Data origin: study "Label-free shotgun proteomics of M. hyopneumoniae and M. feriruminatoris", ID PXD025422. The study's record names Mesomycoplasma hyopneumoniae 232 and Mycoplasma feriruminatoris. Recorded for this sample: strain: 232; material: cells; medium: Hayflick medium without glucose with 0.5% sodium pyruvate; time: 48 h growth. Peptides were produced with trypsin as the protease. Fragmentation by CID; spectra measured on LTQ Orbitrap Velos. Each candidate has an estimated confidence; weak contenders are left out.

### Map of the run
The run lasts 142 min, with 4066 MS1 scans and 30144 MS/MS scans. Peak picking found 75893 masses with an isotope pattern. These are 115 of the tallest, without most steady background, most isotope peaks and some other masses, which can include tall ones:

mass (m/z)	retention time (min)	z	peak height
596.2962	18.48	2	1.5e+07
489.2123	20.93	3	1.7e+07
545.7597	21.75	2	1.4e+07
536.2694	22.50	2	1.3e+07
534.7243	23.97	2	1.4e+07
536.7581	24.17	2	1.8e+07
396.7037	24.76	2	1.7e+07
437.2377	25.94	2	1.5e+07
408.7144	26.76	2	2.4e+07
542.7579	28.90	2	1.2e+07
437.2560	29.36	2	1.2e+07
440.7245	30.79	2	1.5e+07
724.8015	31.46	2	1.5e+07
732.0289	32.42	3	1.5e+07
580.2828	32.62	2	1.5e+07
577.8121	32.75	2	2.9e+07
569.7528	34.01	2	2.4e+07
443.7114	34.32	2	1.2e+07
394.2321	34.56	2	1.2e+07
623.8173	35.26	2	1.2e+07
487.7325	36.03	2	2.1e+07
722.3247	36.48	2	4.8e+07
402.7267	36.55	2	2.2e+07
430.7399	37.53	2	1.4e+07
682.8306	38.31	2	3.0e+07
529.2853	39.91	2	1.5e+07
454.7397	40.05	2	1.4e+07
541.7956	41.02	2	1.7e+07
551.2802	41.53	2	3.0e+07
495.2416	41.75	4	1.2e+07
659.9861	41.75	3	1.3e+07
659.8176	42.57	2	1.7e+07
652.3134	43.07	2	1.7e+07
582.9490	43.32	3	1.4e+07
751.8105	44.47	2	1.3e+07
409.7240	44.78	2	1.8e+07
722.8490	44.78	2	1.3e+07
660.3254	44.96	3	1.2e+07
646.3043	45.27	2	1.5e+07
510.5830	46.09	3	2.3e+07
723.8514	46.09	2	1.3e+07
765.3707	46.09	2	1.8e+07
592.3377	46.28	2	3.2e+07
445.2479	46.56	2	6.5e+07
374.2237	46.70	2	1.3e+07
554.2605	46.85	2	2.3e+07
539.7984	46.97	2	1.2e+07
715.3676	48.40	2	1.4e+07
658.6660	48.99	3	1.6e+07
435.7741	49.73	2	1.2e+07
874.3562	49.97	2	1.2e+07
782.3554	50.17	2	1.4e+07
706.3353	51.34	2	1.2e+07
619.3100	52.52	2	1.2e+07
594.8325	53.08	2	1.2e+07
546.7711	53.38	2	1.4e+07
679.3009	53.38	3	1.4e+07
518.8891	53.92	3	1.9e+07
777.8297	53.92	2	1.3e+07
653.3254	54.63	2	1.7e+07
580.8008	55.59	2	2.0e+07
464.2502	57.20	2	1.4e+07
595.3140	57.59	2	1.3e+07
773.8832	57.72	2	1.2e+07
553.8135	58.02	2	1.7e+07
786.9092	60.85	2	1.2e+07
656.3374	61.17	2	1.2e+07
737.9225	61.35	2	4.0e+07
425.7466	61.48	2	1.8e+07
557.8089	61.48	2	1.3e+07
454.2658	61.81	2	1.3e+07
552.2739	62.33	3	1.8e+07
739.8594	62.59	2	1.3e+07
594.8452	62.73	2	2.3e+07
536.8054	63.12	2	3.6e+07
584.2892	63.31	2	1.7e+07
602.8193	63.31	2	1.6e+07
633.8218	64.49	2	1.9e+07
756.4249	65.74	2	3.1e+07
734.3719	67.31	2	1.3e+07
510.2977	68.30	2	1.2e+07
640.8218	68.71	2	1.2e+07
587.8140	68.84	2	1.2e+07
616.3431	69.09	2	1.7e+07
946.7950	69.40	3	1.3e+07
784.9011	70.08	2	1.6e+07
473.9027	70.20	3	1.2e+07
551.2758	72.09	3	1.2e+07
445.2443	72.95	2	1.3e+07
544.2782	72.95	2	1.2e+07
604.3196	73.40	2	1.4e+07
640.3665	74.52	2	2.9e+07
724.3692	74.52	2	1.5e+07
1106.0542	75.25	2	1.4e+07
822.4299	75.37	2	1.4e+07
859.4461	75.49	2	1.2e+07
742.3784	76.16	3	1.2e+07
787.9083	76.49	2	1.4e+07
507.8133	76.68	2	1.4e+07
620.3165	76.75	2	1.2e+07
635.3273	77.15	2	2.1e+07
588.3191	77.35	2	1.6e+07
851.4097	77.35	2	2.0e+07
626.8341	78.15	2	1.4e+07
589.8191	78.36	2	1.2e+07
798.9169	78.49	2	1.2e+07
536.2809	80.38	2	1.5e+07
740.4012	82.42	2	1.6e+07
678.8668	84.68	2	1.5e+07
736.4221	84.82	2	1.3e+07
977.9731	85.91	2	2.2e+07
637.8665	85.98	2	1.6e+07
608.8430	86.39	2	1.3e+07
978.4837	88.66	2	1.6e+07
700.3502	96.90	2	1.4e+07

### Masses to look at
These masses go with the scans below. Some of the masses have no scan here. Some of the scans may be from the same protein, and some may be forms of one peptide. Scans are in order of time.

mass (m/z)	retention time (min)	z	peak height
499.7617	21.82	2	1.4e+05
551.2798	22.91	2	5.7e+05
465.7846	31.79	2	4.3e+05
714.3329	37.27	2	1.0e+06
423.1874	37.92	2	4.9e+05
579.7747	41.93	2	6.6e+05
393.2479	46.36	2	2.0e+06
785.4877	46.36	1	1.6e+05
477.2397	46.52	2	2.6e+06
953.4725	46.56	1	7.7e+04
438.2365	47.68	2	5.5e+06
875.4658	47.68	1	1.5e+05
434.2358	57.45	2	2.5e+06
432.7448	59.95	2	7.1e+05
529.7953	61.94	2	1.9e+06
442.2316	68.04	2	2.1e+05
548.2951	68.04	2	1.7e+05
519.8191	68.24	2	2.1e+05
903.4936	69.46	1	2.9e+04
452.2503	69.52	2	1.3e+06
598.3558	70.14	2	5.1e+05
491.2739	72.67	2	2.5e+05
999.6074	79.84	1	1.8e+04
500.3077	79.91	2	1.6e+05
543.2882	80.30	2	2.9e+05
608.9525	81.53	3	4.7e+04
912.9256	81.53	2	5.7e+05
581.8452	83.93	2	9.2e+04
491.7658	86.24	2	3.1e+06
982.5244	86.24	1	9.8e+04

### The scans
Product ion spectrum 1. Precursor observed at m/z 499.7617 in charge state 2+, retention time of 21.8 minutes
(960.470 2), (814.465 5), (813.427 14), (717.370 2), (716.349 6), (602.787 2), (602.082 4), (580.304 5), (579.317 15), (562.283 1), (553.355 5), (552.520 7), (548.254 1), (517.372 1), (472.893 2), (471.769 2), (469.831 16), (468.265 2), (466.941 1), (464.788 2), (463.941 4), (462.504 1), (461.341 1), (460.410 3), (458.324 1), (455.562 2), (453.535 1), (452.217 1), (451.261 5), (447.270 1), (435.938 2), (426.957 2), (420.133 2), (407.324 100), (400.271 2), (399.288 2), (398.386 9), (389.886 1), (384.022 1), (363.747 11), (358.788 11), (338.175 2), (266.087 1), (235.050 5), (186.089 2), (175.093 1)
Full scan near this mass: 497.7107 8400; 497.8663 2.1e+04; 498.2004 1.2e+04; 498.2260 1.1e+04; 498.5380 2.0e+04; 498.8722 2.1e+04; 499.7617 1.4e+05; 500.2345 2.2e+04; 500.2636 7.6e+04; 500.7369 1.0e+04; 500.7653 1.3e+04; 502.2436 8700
Annotated peaks: 338.175 = y2 +YR | 451.261 = y3 +I | 579.317 = y4 +Q | 813.427 = y6 +PH | 186.089 = b2 +AN | 548.254 = b5 +PHQ | 562.283 = y4-NH3
Likeliest peptide: ANPHQIYR [0.99]

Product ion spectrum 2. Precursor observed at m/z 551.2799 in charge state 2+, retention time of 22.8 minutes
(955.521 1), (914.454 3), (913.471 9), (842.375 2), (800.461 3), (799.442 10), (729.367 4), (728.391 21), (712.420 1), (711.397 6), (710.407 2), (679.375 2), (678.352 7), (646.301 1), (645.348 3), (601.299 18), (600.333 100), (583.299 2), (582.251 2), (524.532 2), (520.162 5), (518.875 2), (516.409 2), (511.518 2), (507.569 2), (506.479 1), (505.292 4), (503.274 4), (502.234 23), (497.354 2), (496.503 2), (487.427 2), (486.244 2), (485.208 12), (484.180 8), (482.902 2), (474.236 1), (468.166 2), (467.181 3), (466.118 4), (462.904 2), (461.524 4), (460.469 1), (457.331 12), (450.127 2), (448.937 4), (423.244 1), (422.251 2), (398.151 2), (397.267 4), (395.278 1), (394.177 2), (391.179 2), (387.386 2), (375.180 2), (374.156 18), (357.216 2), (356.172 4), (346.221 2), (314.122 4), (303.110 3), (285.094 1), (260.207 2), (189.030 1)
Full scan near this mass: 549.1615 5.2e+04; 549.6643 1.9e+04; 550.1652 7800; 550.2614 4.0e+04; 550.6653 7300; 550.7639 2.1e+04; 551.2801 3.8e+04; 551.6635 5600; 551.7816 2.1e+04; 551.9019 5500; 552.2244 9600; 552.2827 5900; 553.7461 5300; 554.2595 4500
Annotated peaks: 503.274 = y4 | 600.333 = y5 +P | 728.391 = y6 +Q | 799.442 = y7 +A | 913.471 = y8 +N | 374.156 = b4 | 502.234 = b5 +Q | 842.375 = b8 +PEN | 357.216 = y3-NH3 | 486.244 = y4-NH3 | 583.299 = y5-NH3 | 710.407 = y6-H2O | 485.208 = b5-NH3 | 582.251 = b6-NH3 | 474.236 = a5
Likeliest peptide: STNAQPENLK [0.99]

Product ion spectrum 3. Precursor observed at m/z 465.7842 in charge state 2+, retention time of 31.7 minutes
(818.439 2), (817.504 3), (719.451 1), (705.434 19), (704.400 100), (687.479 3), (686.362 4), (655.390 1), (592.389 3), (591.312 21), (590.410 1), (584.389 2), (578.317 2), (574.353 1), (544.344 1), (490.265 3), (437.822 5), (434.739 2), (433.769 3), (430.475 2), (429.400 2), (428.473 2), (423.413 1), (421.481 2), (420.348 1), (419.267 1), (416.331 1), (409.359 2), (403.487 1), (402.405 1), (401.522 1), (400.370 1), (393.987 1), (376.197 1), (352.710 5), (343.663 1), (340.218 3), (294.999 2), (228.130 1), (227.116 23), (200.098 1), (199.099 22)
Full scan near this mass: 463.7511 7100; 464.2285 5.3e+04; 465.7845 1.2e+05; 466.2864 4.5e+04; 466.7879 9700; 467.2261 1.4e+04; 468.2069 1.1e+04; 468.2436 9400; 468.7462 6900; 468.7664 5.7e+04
Annotated peaks: 490.265 = y4 | 591.312 = y5 +T | 704.400 = y6 +I | 352.710 = y6(2+) | 817.504 = y7 +I
Likeliest peptide: IIITNTQK [0.99]

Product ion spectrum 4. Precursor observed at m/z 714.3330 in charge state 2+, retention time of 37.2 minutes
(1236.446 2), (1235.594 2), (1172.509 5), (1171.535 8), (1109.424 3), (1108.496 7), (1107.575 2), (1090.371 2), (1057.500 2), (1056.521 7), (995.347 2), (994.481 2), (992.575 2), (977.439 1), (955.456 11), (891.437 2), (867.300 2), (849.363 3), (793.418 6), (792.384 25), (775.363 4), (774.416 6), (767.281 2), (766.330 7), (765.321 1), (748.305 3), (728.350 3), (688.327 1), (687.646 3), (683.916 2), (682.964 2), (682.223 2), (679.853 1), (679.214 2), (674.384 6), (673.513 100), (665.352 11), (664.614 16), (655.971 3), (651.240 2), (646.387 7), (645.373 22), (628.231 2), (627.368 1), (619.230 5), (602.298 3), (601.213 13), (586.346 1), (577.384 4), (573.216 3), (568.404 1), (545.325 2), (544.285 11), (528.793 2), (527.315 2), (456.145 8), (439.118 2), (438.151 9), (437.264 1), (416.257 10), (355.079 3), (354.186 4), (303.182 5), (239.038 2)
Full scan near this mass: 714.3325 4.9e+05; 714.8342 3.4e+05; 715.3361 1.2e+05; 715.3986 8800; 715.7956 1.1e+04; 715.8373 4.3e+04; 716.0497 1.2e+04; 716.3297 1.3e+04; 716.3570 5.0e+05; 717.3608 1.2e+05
Annotated peaks: 303.182 = y2 +QR | 416.257 = y3 +L | 645.373 = y5 +TQ | 792.384 = y6 +M(+15.99) | 955.456 = y7 +Y | 1056.521 = y8 +T | 1171.535 = y9 +D | 627.368 = y5-H2O | 774.416 = y6-H2O | 775.363 = y6-NH3 | 1235.594 = y10-CH4SO | 619.230 = b5-NH3 | 867.300 = b7-NH3 | 995.347 = b8-NH3 | 1108.496 = b9-NH3 | 646.387 = y5 M+1
Likeliest peptide: QQDTYM(+15.99)TQLQR [0.99]

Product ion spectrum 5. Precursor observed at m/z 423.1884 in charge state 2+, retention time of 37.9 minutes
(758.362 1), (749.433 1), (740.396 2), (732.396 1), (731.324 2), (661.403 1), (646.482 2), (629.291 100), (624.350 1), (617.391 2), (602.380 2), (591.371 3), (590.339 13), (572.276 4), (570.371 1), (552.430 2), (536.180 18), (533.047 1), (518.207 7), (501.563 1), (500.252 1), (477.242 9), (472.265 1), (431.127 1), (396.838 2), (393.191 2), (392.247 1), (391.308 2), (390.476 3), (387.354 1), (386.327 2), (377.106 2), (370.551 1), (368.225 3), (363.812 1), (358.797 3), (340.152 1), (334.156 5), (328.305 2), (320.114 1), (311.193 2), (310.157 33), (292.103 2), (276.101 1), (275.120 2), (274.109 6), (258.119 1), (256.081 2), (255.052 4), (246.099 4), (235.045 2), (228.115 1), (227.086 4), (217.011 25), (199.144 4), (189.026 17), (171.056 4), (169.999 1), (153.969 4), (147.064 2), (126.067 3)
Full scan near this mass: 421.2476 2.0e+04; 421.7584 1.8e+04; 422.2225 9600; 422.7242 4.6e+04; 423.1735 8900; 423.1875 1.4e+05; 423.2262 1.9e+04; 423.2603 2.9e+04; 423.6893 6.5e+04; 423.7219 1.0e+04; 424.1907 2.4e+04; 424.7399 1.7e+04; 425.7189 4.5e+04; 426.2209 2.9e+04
Annotated peaks: 572.276 = y4 | 629.291 = y5 +G | 758.362 = y6 +E | 274.109 = b3 +SEG | 536.180 = b5 +FD | 518.207 = b5-H2O | 246.099 = a3
Likeliest peptide: SEGFDYK [0.95]

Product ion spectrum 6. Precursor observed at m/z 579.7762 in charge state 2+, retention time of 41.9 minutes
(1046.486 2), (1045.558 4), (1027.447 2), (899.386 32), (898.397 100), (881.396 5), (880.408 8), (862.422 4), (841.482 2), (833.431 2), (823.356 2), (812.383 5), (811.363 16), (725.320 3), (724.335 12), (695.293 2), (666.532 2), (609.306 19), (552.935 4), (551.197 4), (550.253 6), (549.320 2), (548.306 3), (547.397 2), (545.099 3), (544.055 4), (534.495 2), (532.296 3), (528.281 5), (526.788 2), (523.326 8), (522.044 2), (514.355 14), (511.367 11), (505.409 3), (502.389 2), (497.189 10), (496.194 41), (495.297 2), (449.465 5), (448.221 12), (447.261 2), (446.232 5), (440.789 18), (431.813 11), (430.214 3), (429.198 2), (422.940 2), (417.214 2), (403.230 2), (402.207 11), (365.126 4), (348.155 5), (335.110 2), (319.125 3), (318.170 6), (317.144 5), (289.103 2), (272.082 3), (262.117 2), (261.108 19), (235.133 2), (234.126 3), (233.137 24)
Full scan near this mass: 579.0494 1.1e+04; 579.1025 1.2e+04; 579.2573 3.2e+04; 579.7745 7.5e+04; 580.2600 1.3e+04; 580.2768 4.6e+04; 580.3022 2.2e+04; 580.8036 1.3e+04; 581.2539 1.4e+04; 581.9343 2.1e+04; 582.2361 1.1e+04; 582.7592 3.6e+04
Annotated peaks: 318.170 = y3 +NGK | 446.232 = y4 +Q | 609.306 = y5 +Y | 724.335 = y6 +D | 811.363 = y7 +S | 898.397 = y8 +S | 550.253 = b5 | 429.198 = y4-NH3 | 880.408 = y8-H2O | 881.396 = y8-NH3 | 1027.447 = y9-H2O | 417.214 = b4-H2O | 695.293 = b6-H2O | 823.356 = b7-H2O | 899.386 = y8 M+1
Likeliest peptide: LFSSDYQNGK [0.99]

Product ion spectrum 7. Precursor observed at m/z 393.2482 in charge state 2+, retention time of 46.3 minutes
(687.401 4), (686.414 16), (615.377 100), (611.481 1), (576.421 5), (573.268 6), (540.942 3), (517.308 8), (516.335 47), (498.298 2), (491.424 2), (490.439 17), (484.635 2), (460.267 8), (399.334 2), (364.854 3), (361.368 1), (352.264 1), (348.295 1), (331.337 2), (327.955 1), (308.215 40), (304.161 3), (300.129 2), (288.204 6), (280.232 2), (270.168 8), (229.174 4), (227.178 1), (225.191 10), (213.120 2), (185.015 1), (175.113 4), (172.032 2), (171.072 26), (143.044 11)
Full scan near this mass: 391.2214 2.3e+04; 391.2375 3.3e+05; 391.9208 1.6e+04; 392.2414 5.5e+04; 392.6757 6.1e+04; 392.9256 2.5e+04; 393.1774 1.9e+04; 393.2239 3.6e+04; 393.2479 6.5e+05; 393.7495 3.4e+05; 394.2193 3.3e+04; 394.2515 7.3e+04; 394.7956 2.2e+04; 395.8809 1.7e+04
Annotated peaks: 175.113 = y1 +R | 288.204 = y2 +L | 615.377 = y5 +VEV | 686.414 = y6 +A | 270.168 = b3 +VAV | 498.298 = b5 +EV
Likeliest peptide: VAVEVLR [0.98]

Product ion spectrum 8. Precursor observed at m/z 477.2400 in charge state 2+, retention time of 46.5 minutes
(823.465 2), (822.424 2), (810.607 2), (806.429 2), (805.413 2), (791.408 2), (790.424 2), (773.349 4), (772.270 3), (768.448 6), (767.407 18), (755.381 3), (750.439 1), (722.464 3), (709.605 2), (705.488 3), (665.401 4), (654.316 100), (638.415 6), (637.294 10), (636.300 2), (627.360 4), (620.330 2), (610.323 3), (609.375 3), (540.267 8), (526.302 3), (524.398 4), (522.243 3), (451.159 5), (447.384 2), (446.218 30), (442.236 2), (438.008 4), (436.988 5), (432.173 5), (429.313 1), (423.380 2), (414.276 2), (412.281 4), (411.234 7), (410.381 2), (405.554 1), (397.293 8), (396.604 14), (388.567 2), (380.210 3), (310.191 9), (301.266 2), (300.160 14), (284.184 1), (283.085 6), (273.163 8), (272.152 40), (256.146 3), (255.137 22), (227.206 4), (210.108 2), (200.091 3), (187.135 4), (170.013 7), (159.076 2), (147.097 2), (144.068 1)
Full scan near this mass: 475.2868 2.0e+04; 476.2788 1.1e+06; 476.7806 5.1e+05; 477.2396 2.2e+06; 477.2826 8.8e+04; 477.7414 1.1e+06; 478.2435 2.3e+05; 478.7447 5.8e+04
Annotated peaks: 310.191 = y2 +YK | 411.234 = y3 +T | 540.267 = y4 +E | 654.316 = y5 +N | 767.407 = y6 +I | 300.160 = b2 +WI | 522.243 = y4-H2O | 636.300 = y5-H2O | 637.294 = y5-NH3
Likeliest peptide: WINETYK [0.98]

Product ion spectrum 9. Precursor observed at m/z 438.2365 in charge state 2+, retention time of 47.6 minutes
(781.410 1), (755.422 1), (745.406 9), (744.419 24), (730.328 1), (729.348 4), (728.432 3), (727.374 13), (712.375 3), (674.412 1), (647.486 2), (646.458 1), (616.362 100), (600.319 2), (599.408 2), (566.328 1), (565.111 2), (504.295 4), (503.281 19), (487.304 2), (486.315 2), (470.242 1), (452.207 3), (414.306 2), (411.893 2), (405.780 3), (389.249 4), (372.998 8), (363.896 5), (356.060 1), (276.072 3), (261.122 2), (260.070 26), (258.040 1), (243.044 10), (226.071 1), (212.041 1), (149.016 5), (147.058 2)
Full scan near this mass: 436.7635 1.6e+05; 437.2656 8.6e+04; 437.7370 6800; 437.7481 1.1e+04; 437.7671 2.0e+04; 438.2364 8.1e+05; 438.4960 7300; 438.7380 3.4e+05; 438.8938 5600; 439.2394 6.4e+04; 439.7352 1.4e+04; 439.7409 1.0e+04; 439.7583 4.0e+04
Annotated peaks: 389.249 = y3 +LEK | 503.281 = y4 +N | 616.362 = y5 +I | 744.419 = y6 +Q | 600.319 = b5 | 729.348 = b6 +E | 727.374 = y6-NH3
Likeliest peptide: MQINLEK [0.99]

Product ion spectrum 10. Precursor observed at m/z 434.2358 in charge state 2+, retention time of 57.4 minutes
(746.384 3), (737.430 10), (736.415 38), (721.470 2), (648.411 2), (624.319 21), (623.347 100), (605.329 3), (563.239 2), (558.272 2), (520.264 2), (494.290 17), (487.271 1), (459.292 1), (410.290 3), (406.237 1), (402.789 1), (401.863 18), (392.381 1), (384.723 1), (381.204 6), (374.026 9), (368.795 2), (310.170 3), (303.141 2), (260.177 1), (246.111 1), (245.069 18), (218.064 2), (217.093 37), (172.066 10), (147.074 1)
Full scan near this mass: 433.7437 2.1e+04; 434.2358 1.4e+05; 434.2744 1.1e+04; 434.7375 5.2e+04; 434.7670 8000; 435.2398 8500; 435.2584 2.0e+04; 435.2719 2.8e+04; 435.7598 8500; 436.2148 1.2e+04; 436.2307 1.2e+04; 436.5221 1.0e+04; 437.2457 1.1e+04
Annotated peaks: 310.170 = y2 +YK | 381.204 = y3 +A | 494.290 = y4 +I | 623.347 = y5 +E | 736.415 = y6 +L | 487.271 = b4 | 558.272 = b5 +A | 605.329 = y5-H2O | 737.430 = y6 M+1
Likeliest peptide: MLEIAYK [0.99]

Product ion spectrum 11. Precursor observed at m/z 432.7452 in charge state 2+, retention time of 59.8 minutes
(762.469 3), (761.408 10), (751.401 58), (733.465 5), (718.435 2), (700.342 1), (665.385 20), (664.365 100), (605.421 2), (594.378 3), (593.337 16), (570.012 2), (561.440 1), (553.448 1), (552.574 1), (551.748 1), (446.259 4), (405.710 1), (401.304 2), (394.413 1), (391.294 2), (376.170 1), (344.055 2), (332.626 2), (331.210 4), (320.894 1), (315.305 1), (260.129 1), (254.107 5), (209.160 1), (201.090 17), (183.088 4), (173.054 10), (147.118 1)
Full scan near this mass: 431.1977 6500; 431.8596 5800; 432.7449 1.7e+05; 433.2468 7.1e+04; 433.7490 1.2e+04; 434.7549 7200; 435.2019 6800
Annotated peaks: 147.118 = y1 +K | 446.259 = y4 +DAI | 593.337 = y5 +F | 664.365 = y6 +A | 751.401 = y7 +S | 700.342 = b7-H2O
Likeliest peptide: ISAFDAIK [0.99]

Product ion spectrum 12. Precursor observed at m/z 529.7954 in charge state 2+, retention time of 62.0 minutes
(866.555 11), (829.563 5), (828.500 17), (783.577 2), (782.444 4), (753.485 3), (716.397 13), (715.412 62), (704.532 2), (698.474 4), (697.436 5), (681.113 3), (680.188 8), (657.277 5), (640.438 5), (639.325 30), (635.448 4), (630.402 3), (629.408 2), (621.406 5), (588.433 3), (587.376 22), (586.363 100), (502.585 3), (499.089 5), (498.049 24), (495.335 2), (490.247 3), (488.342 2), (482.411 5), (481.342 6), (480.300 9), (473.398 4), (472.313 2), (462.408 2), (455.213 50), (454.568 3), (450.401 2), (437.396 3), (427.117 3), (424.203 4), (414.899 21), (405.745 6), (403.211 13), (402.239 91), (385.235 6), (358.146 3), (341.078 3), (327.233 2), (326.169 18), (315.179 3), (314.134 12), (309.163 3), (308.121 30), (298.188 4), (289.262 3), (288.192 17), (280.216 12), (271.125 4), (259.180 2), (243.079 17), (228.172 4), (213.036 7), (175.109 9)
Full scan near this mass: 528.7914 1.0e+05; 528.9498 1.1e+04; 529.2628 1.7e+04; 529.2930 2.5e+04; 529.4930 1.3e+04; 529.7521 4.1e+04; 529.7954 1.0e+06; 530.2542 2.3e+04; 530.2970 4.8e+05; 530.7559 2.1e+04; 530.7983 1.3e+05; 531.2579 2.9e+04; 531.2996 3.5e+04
Annotated peaks: 288.192 = y2 +IR | 402.239 = y3 +N | 586.363 = y5 +AL | 715.412 = y6 +E | 828.500 = y7 +I | 385.235 = y3-NH3 | 405.745 = y7-H2O(2+) | 326.169 = b3-H2O | 455.213 = b4-H2O | 639.325 = b6-H2O
Likeliest peptide: ETIEALNIR [0.99]

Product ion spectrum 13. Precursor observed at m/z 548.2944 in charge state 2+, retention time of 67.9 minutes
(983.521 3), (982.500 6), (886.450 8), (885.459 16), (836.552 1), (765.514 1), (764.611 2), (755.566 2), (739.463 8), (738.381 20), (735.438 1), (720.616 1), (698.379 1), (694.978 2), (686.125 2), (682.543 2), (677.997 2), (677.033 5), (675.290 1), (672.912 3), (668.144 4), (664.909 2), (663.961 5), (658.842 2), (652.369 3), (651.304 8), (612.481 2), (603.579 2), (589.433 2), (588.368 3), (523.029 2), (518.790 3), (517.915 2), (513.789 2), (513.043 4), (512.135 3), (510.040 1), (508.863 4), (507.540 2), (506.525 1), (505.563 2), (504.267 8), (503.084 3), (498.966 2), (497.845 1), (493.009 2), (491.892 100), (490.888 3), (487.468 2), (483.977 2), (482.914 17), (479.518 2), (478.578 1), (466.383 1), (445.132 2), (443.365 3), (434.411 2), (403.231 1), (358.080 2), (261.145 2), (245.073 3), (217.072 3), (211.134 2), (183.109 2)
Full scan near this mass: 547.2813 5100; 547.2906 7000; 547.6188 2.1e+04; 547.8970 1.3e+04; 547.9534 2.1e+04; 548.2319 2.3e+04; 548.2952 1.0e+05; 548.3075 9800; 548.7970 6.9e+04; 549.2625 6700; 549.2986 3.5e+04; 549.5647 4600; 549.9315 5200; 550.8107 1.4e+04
Annotated peaks: 403.231 = y4 | 738.381 = y7 +SFT | 885.459 = y8 +F | 982.500 = y9 +P | 886.450 = y8 M+1
Likeliest peptide: IPFSFTQAGK [0.95]

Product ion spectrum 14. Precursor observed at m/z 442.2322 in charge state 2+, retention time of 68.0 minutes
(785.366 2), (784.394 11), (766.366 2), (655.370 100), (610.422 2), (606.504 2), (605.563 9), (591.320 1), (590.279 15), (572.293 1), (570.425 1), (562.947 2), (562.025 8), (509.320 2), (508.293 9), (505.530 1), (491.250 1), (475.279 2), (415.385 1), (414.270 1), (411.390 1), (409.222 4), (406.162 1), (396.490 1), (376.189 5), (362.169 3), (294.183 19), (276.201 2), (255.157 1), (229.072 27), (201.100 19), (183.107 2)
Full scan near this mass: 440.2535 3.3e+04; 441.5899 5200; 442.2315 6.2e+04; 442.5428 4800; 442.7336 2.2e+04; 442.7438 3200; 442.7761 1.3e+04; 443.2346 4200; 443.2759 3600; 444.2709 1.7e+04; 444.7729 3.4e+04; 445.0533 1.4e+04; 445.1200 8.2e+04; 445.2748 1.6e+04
Annotated peaks: 294.183 = y2 +FK | 409.222 = y3 +D | 508.293 = y4 +V | 655.370 = y5 +F | 784.394 = y6 +E | 376.189 = b3 +VEF | 590.279 = b5 +VD | 491.250 = y4-NH3 | 766.366 = y6-H2O | 572.293 = b5-H2O | 362.169 = FVD internal
Likeliest peptide: VEFVDFK [0.99]

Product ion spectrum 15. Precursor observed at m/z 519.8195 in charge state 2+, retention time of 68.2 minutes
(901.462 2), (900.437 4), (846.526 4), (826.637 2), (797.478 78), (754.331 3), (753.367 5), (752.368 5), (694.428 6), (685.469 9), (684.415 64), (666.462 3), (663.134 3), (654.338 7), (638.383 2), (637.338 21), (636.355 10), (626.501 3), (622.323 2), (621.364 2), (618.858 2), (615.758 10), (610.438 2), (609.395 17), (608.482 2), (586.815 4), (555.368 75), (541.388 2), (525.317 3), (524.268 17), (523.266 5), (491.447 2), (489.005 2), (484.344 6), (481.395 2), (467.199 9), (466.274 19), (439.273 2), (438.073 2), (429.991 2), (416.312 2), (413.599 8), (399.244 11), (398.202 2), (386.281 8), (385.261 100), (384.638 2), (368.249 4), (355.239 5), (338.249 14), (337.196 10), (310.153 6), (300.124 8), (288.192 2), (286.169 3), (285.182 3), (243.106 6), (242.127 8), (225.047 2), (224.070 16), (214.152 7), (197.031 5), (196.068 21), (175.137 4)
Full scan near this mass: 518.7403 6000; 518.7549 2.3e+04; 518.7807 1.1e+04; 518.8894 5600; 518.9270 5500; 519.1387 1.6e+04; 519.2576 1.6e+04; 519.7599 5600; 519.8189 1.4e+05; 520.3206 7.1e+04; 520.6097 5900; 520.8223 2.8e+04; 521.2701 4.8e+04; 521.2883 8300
Annotated peaks: 385.261 = y3 +PIR | 555.368 = y5 +GI | 684.415 = y6 +E | 797.478 = y7 +I | 399.244 = y7(2+) | 355.239 = b3 +QII | 466.274 = b4-H2O | 524.268 = b5-NH3 | 846.526 = b8-H2O | 214.152 = a2
Likeliest peptide: QIIEGIPIR [0.99]

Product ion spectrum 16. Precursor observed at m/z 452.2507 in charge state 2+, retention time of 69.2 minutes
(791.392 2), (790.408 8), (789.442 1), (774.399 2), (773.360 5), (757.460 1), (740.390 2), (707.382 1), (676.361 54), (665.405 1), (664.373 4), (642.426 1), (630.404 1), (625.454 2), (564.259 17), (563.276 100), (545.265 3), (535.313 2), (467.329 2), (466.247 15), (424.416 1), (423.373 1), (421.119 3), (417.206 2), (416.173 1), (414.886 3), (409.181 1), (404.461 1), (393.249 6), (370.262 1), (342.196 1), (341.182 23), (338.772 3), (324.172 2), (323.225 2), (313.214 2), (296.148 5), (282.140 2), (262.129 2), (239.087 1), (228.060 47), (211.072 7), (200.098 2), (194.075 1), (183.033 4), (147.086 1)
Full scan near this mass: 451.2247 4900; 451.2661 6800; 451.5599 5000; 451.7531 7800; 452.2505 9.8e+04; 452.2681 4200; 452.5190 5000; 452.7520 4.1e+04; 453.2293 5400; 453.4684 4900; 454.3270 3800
Annotated peaks: 262.129 = y2 +DK | 563.276 = y5 +PGF | 282.140 = y5(2+) | 676.361 = y6 +L | 790.408 = y7 +N | 545.265 = y5-H2O | 773.360 = y7-NH3 | 313.214 = a3
Likeliest peptide: LNLPGFDK [0.99]

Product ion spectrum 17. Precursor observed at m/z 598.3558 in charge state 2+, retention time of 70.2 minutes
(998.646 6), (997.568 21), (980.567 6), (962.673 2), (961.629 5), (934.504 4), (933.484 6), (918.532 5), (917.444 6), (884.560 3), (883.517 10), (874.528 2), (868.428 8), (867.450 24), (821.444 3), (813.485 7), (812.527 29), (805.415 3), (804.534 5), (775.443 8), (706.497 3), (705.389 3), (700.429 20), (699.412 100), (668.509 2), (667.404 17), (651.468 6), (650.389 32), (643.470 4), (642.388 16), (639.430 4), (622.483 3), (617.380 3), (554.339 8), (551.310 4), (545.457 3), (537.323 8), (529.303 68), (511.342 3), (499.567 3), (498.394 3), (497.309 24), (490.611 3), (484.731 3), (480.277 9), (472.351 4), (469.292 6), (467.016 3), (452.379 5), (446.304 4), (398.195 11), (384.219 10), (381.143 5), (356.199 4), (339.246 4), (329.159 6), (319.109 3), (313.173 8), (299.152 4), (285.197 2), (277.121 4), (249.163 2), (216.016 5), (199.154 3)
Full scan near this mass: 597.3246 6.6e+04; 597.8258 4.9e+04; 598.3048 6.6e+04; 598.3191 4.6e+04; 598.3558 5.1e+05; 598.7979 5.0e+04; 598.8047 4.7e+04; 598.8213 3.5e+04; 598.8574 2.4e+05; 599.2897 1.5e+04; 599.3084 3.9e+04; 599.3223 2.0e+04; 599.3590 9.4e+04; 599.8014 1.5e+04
Annotated peaks: 529.303 = y5 | 642.388 = y6 +I | 699.412 = y7 +G | 883.517 = y9 +AL | 997.568 = y10 +N | 384.219 = b4 | 497.309 = b5 +L | 554.339 = b6 +G | 667.404 = b7 +I | 313.173 = y6-NH3(2+) | 980.567 = y10-NH3 | 480.277 = b5-NH3 | 537.323 = b6-NH3 | 650.389 = b7-NH3 | 285.197 = a3 | 356.199 = NALG internal
Likeliest peptide: VVNALGIPIDGK [0.99]

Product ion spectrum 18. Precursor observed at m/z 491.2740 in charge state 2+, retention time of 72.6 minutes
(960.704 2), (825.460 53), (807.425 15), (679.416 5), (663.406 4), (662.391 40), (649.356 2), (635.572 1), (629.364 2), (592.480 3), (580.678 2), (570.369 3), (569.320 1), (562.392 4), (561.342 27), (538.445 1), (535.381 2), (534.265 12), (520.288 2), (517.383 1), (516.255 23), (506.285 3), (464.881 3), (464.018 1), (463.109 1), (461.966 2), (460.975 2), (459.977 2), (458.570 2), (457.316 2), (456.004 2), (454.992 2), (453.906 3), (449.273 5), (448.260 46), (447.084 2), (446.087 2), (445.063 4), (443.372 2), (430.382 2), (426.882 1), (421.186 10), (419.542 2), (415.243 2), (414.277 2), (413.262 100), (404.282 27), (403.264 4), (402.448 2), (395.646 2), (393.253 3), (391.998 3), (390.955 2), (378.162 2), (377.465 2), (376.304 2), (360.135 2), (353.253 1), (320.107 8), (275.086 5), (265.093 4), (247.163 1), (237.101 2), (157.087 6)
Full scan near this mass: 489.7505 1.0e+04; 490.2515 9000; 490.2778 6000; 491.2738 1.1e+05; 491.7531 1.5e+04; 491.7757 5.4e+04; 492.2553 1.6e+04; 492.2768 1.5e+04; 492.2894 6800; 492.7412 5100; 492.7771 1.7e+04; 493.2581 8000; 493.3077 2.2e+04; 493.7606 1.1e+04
Annotated peaks: 448.260 = y4 | 561.342 = y5 +L | 662.391 = y6 +T | 825.460 = y7 +Y | 807.425 = y7-H2O
Likeliest peptide: GVYTLPFGK [0.99]

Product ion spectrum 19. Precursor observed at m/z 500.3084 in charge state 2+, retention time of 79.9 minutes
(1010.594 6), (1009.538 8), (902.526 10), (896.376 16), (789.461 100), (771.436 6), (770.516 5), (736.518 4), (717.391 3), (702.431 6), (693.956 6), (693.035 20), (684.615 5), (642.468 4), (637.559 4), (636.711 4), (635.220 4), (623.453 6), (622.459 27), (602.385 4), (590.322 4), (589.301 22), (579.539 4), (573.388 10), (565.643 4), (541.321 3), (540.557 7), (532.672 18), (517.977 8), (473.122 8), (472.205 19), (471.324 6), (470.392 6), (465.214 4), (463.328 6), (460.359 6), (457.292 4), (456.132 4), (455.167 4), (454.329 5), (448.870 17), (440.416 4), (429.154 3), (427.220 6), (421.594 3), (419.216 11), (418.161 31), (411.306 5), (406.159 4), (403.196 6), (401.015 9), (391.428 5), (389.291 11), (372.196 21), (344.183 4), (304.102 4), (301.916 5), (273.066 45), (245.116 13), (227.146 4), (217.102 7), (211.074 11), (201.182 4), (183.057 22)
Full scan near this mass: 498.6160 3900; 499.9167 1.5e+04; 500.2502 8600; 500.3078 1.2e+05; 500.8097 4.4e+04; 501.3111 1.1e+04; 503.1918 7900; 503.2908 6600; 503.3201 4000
Annotated peaks: 573.388 = y5 | 702.431 = y6 +E | 789.461 = y7 +S | 344.183 = EIT internal
Likeliest peptide: PISEITIVK [0.99]

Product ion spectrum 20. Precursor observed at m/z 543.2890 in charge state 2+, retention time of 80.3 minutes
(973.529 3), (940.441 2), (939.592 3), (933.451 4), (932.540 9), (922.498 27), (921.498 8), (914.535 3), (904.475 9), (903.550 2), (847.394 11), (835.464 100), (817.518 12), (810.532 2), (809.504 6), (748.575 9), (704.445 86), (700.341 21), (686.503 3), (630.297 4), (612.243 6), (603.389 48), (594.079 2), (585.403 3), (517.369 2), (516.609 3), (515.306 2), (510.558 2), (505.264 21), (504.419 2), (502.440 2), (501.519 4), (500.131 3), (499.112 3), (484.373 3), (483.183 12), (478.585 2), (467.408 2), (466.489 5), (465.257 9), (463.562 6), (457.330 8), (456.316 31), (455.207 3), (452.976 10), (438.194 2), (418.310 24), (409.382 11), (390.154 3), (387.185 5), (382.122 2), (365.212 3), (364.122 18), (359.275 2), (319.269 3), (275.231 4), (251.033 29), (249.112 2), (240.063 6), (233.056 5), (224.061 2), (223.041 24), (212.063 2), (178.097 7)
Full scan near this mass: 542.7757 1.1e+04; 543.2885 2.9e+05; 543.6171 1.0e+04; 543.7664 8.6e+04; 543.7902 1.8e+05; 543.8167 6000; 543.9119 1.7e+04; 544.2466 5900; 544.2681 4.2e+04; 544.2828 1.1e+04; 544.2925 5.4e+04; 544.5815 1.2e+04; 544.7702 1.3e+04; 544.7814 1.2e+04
Annotated peaks: 359.275 = y3 +LVK | 456.316 = y4 +P | 603.389 = y5 +F | 704.445 = y6 +T | 835.464 = y7 +M | 922.498 = y8 +S | 483.183 = b4 | 904.475 = y8-H2O | 364.122 = b3-H2O | 612.243 = b5-H2O
Likeliest peptide: YSMTFPLVK [0.99]

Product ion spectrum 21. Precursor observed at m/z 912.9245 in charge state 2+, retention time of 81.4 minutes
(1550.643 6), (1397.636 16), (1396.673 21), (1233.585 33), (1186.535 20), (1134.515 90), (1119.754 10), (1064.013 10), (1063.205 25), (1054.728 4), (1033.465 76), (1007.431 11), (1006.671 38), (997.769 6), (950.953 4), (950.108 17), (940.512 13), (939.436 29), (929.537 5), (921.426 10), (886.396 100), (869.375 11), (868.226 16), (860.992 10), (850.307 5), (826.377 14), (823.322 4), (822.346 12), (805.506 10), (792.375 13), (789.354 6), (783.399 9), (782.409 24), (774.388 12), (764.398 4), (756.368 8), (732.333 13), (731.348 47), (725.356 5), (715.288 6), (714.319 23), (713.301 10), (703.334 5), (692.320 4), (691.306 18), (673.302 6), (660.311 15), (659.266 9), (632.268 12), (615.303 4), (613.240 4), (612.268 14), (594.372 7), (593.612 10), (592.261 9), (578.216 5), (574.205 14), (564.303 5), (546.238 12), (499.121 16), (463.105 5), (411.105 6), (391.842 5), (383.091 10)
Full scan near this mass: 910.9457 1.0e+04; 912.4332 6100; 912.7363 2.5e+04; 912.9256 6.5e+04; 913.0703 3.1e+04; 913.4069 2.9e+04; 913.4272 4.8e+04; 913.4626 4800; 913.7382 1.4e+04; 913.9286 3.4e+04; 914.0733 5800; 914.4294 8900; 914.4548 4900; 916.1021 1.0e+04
Annotated peaks: 660.311 = y5 | 789.354 = y6 +E | 886.396 = y7 +P | 1033.465 = y8 +F | 1134.515 = y9 +T | 1233.585 = y10 +V | 1396.673 = y11 +Y | 592.261 = b5 | 691.306 = b6 +V | 792.375 = b7 +T | 939.436 = b8 +F | 869.375 = y7-NH3 | 673.302 = b6-H2O | 921.426 = b8-H2O | 632.268 = PENYQ internal | 692.320 = b6 M+1
Likeliest peptide: EADIYVTFPENYQVH [0.99]

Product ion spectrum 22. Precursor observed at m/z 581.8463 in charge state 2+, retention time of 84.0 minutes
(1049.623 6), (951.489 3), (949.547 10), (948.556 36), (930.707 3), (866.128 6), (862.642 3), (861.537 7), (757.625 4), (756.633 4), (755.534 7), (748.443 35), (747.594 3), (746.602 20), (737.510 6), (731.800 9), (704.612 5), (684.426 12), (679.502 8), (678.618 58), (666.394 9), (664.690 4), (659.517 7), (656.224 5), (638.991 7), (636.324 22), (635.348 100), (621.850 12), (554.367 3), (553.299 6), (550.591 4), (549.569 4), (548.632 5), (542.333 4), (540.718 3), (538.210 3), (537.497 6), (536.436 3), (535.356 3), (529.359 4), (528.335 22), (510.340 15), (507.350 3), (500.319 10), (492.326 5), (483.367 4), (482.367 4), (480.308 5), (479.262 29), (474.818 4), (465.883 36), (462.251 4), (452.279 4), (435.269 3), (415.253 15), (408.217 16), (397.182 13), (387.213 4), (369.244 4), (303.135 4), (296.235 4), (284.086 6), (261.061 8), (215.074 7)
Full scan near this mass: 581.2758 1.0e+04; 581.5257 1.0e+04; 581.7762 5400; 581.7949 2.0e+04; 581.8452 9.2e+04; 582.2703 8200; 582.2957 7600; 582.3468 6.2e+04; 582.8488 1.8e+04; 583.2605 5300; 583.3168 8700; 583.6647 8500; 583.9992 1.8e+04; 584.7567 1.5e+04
Annotated peaks: 408.217 = y3 +FNK | 479.262 = y4 +A | 635.348 = y6 +GV | 748.443 = y7 +L | 861.537 = y8 +L | 948.556 = y9 +S | 1049.623 = y10 +T | 415.253 = b4 | 528.335 = b5 +L | 684.426 = b7 +GV | 462.251 = y4-NH3 | 510.340 = b5-H2O | 666.394 = b7-H2O | 949.547 = y9 M+1
Likeliest peptide: ITSLLGVAFNK [0.99]

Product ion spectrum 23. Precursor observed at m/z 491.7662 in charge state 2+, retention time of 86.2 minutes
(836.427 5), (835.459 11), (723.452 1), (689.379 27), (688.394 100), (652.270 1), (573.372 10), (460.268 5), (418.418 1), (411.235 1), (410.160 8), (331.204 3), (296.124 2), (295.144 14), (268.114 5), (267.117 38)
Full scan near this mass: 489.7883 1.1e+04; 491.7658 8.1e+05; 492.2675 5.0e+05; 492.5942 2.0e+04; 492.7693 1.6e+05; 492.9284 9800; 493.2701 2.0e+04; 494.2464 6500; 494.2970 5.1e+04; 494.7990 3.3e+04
Annotated peaks: 460.268 = y4 | 573.372 = y5 +L | 688.394 = y6 +D | 835.459 = y7 +F | 295.144 = b2 +FF | 410.160 = b3 +D | 836.427 = b7
Likeliest peptide: FFDLEALK [0.99]

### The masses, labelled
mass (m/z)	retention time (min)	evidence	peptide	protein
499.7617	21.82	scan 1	ANPHQIYR	rplQ
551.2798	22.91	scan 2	STNAQPENLK	mhp395
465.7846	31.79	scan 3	IIITNTQK	p115
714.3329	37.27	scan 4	QQDTYM(+15.99)TQLQR	pdhA
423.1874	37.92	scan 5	SEGFDYK	mhp640
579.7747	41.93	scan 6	LFSSDYQNGK	mhp384
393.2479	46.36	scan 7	VAVEVLR	p46
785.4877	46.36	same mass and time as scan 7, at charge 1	VAVEVLR	p46
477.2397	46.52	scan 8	WINETYK	hpt
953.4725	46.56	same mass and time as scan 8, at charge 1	WINETYK	hpt
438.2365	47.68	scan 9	MQINLEK	apt
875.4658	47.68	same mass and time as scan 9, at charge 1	MQINLEK	apt
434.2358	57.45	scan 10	MLEIAYK	rpsB
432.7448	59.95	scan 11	ISAFDAIK	pcrA
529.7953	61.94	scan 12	ETIEALNIR	rpsO
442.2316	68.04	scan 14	VEFVDFK	secA
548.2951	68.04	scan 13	IPFSFTQAGK	iolD
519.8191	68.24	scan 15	QIIEGIPIR	mhp447
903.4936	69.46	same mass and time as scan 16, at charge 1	LNLPGFDK	pdhD
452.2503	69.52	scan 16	LNLPGFDK	pdhD
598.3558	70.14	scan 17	VVNALGIPIDGK	atpA
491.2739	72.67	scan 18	GVYTLPFGK	mhp378
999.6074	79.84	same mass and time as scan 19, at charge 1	PISEITIVK	p110
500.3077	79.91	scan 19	PISEITIVK	p110
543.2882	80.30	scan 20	YSMTFPLVK	mhp378
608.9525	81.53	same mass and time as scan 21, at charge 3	EADIYVTFPENYQVH	tig
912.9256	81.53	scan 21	EADIYVTFPENYQVH	tig
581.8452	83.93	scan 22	ITSLLGVAFNK	mhp449
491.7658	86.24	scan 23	FFDLEALK	mhp493
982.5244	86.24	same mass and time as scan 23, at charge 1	FFDLEALK	mhp493

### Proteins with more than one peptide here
- Scans 18 and 20: 2 peptides of Lipoprotein (mhp378, Q600S6, Mesomycoplasma hyopneumoniae). These scans cover residues 137-145 and 187-195 of its 708 residues.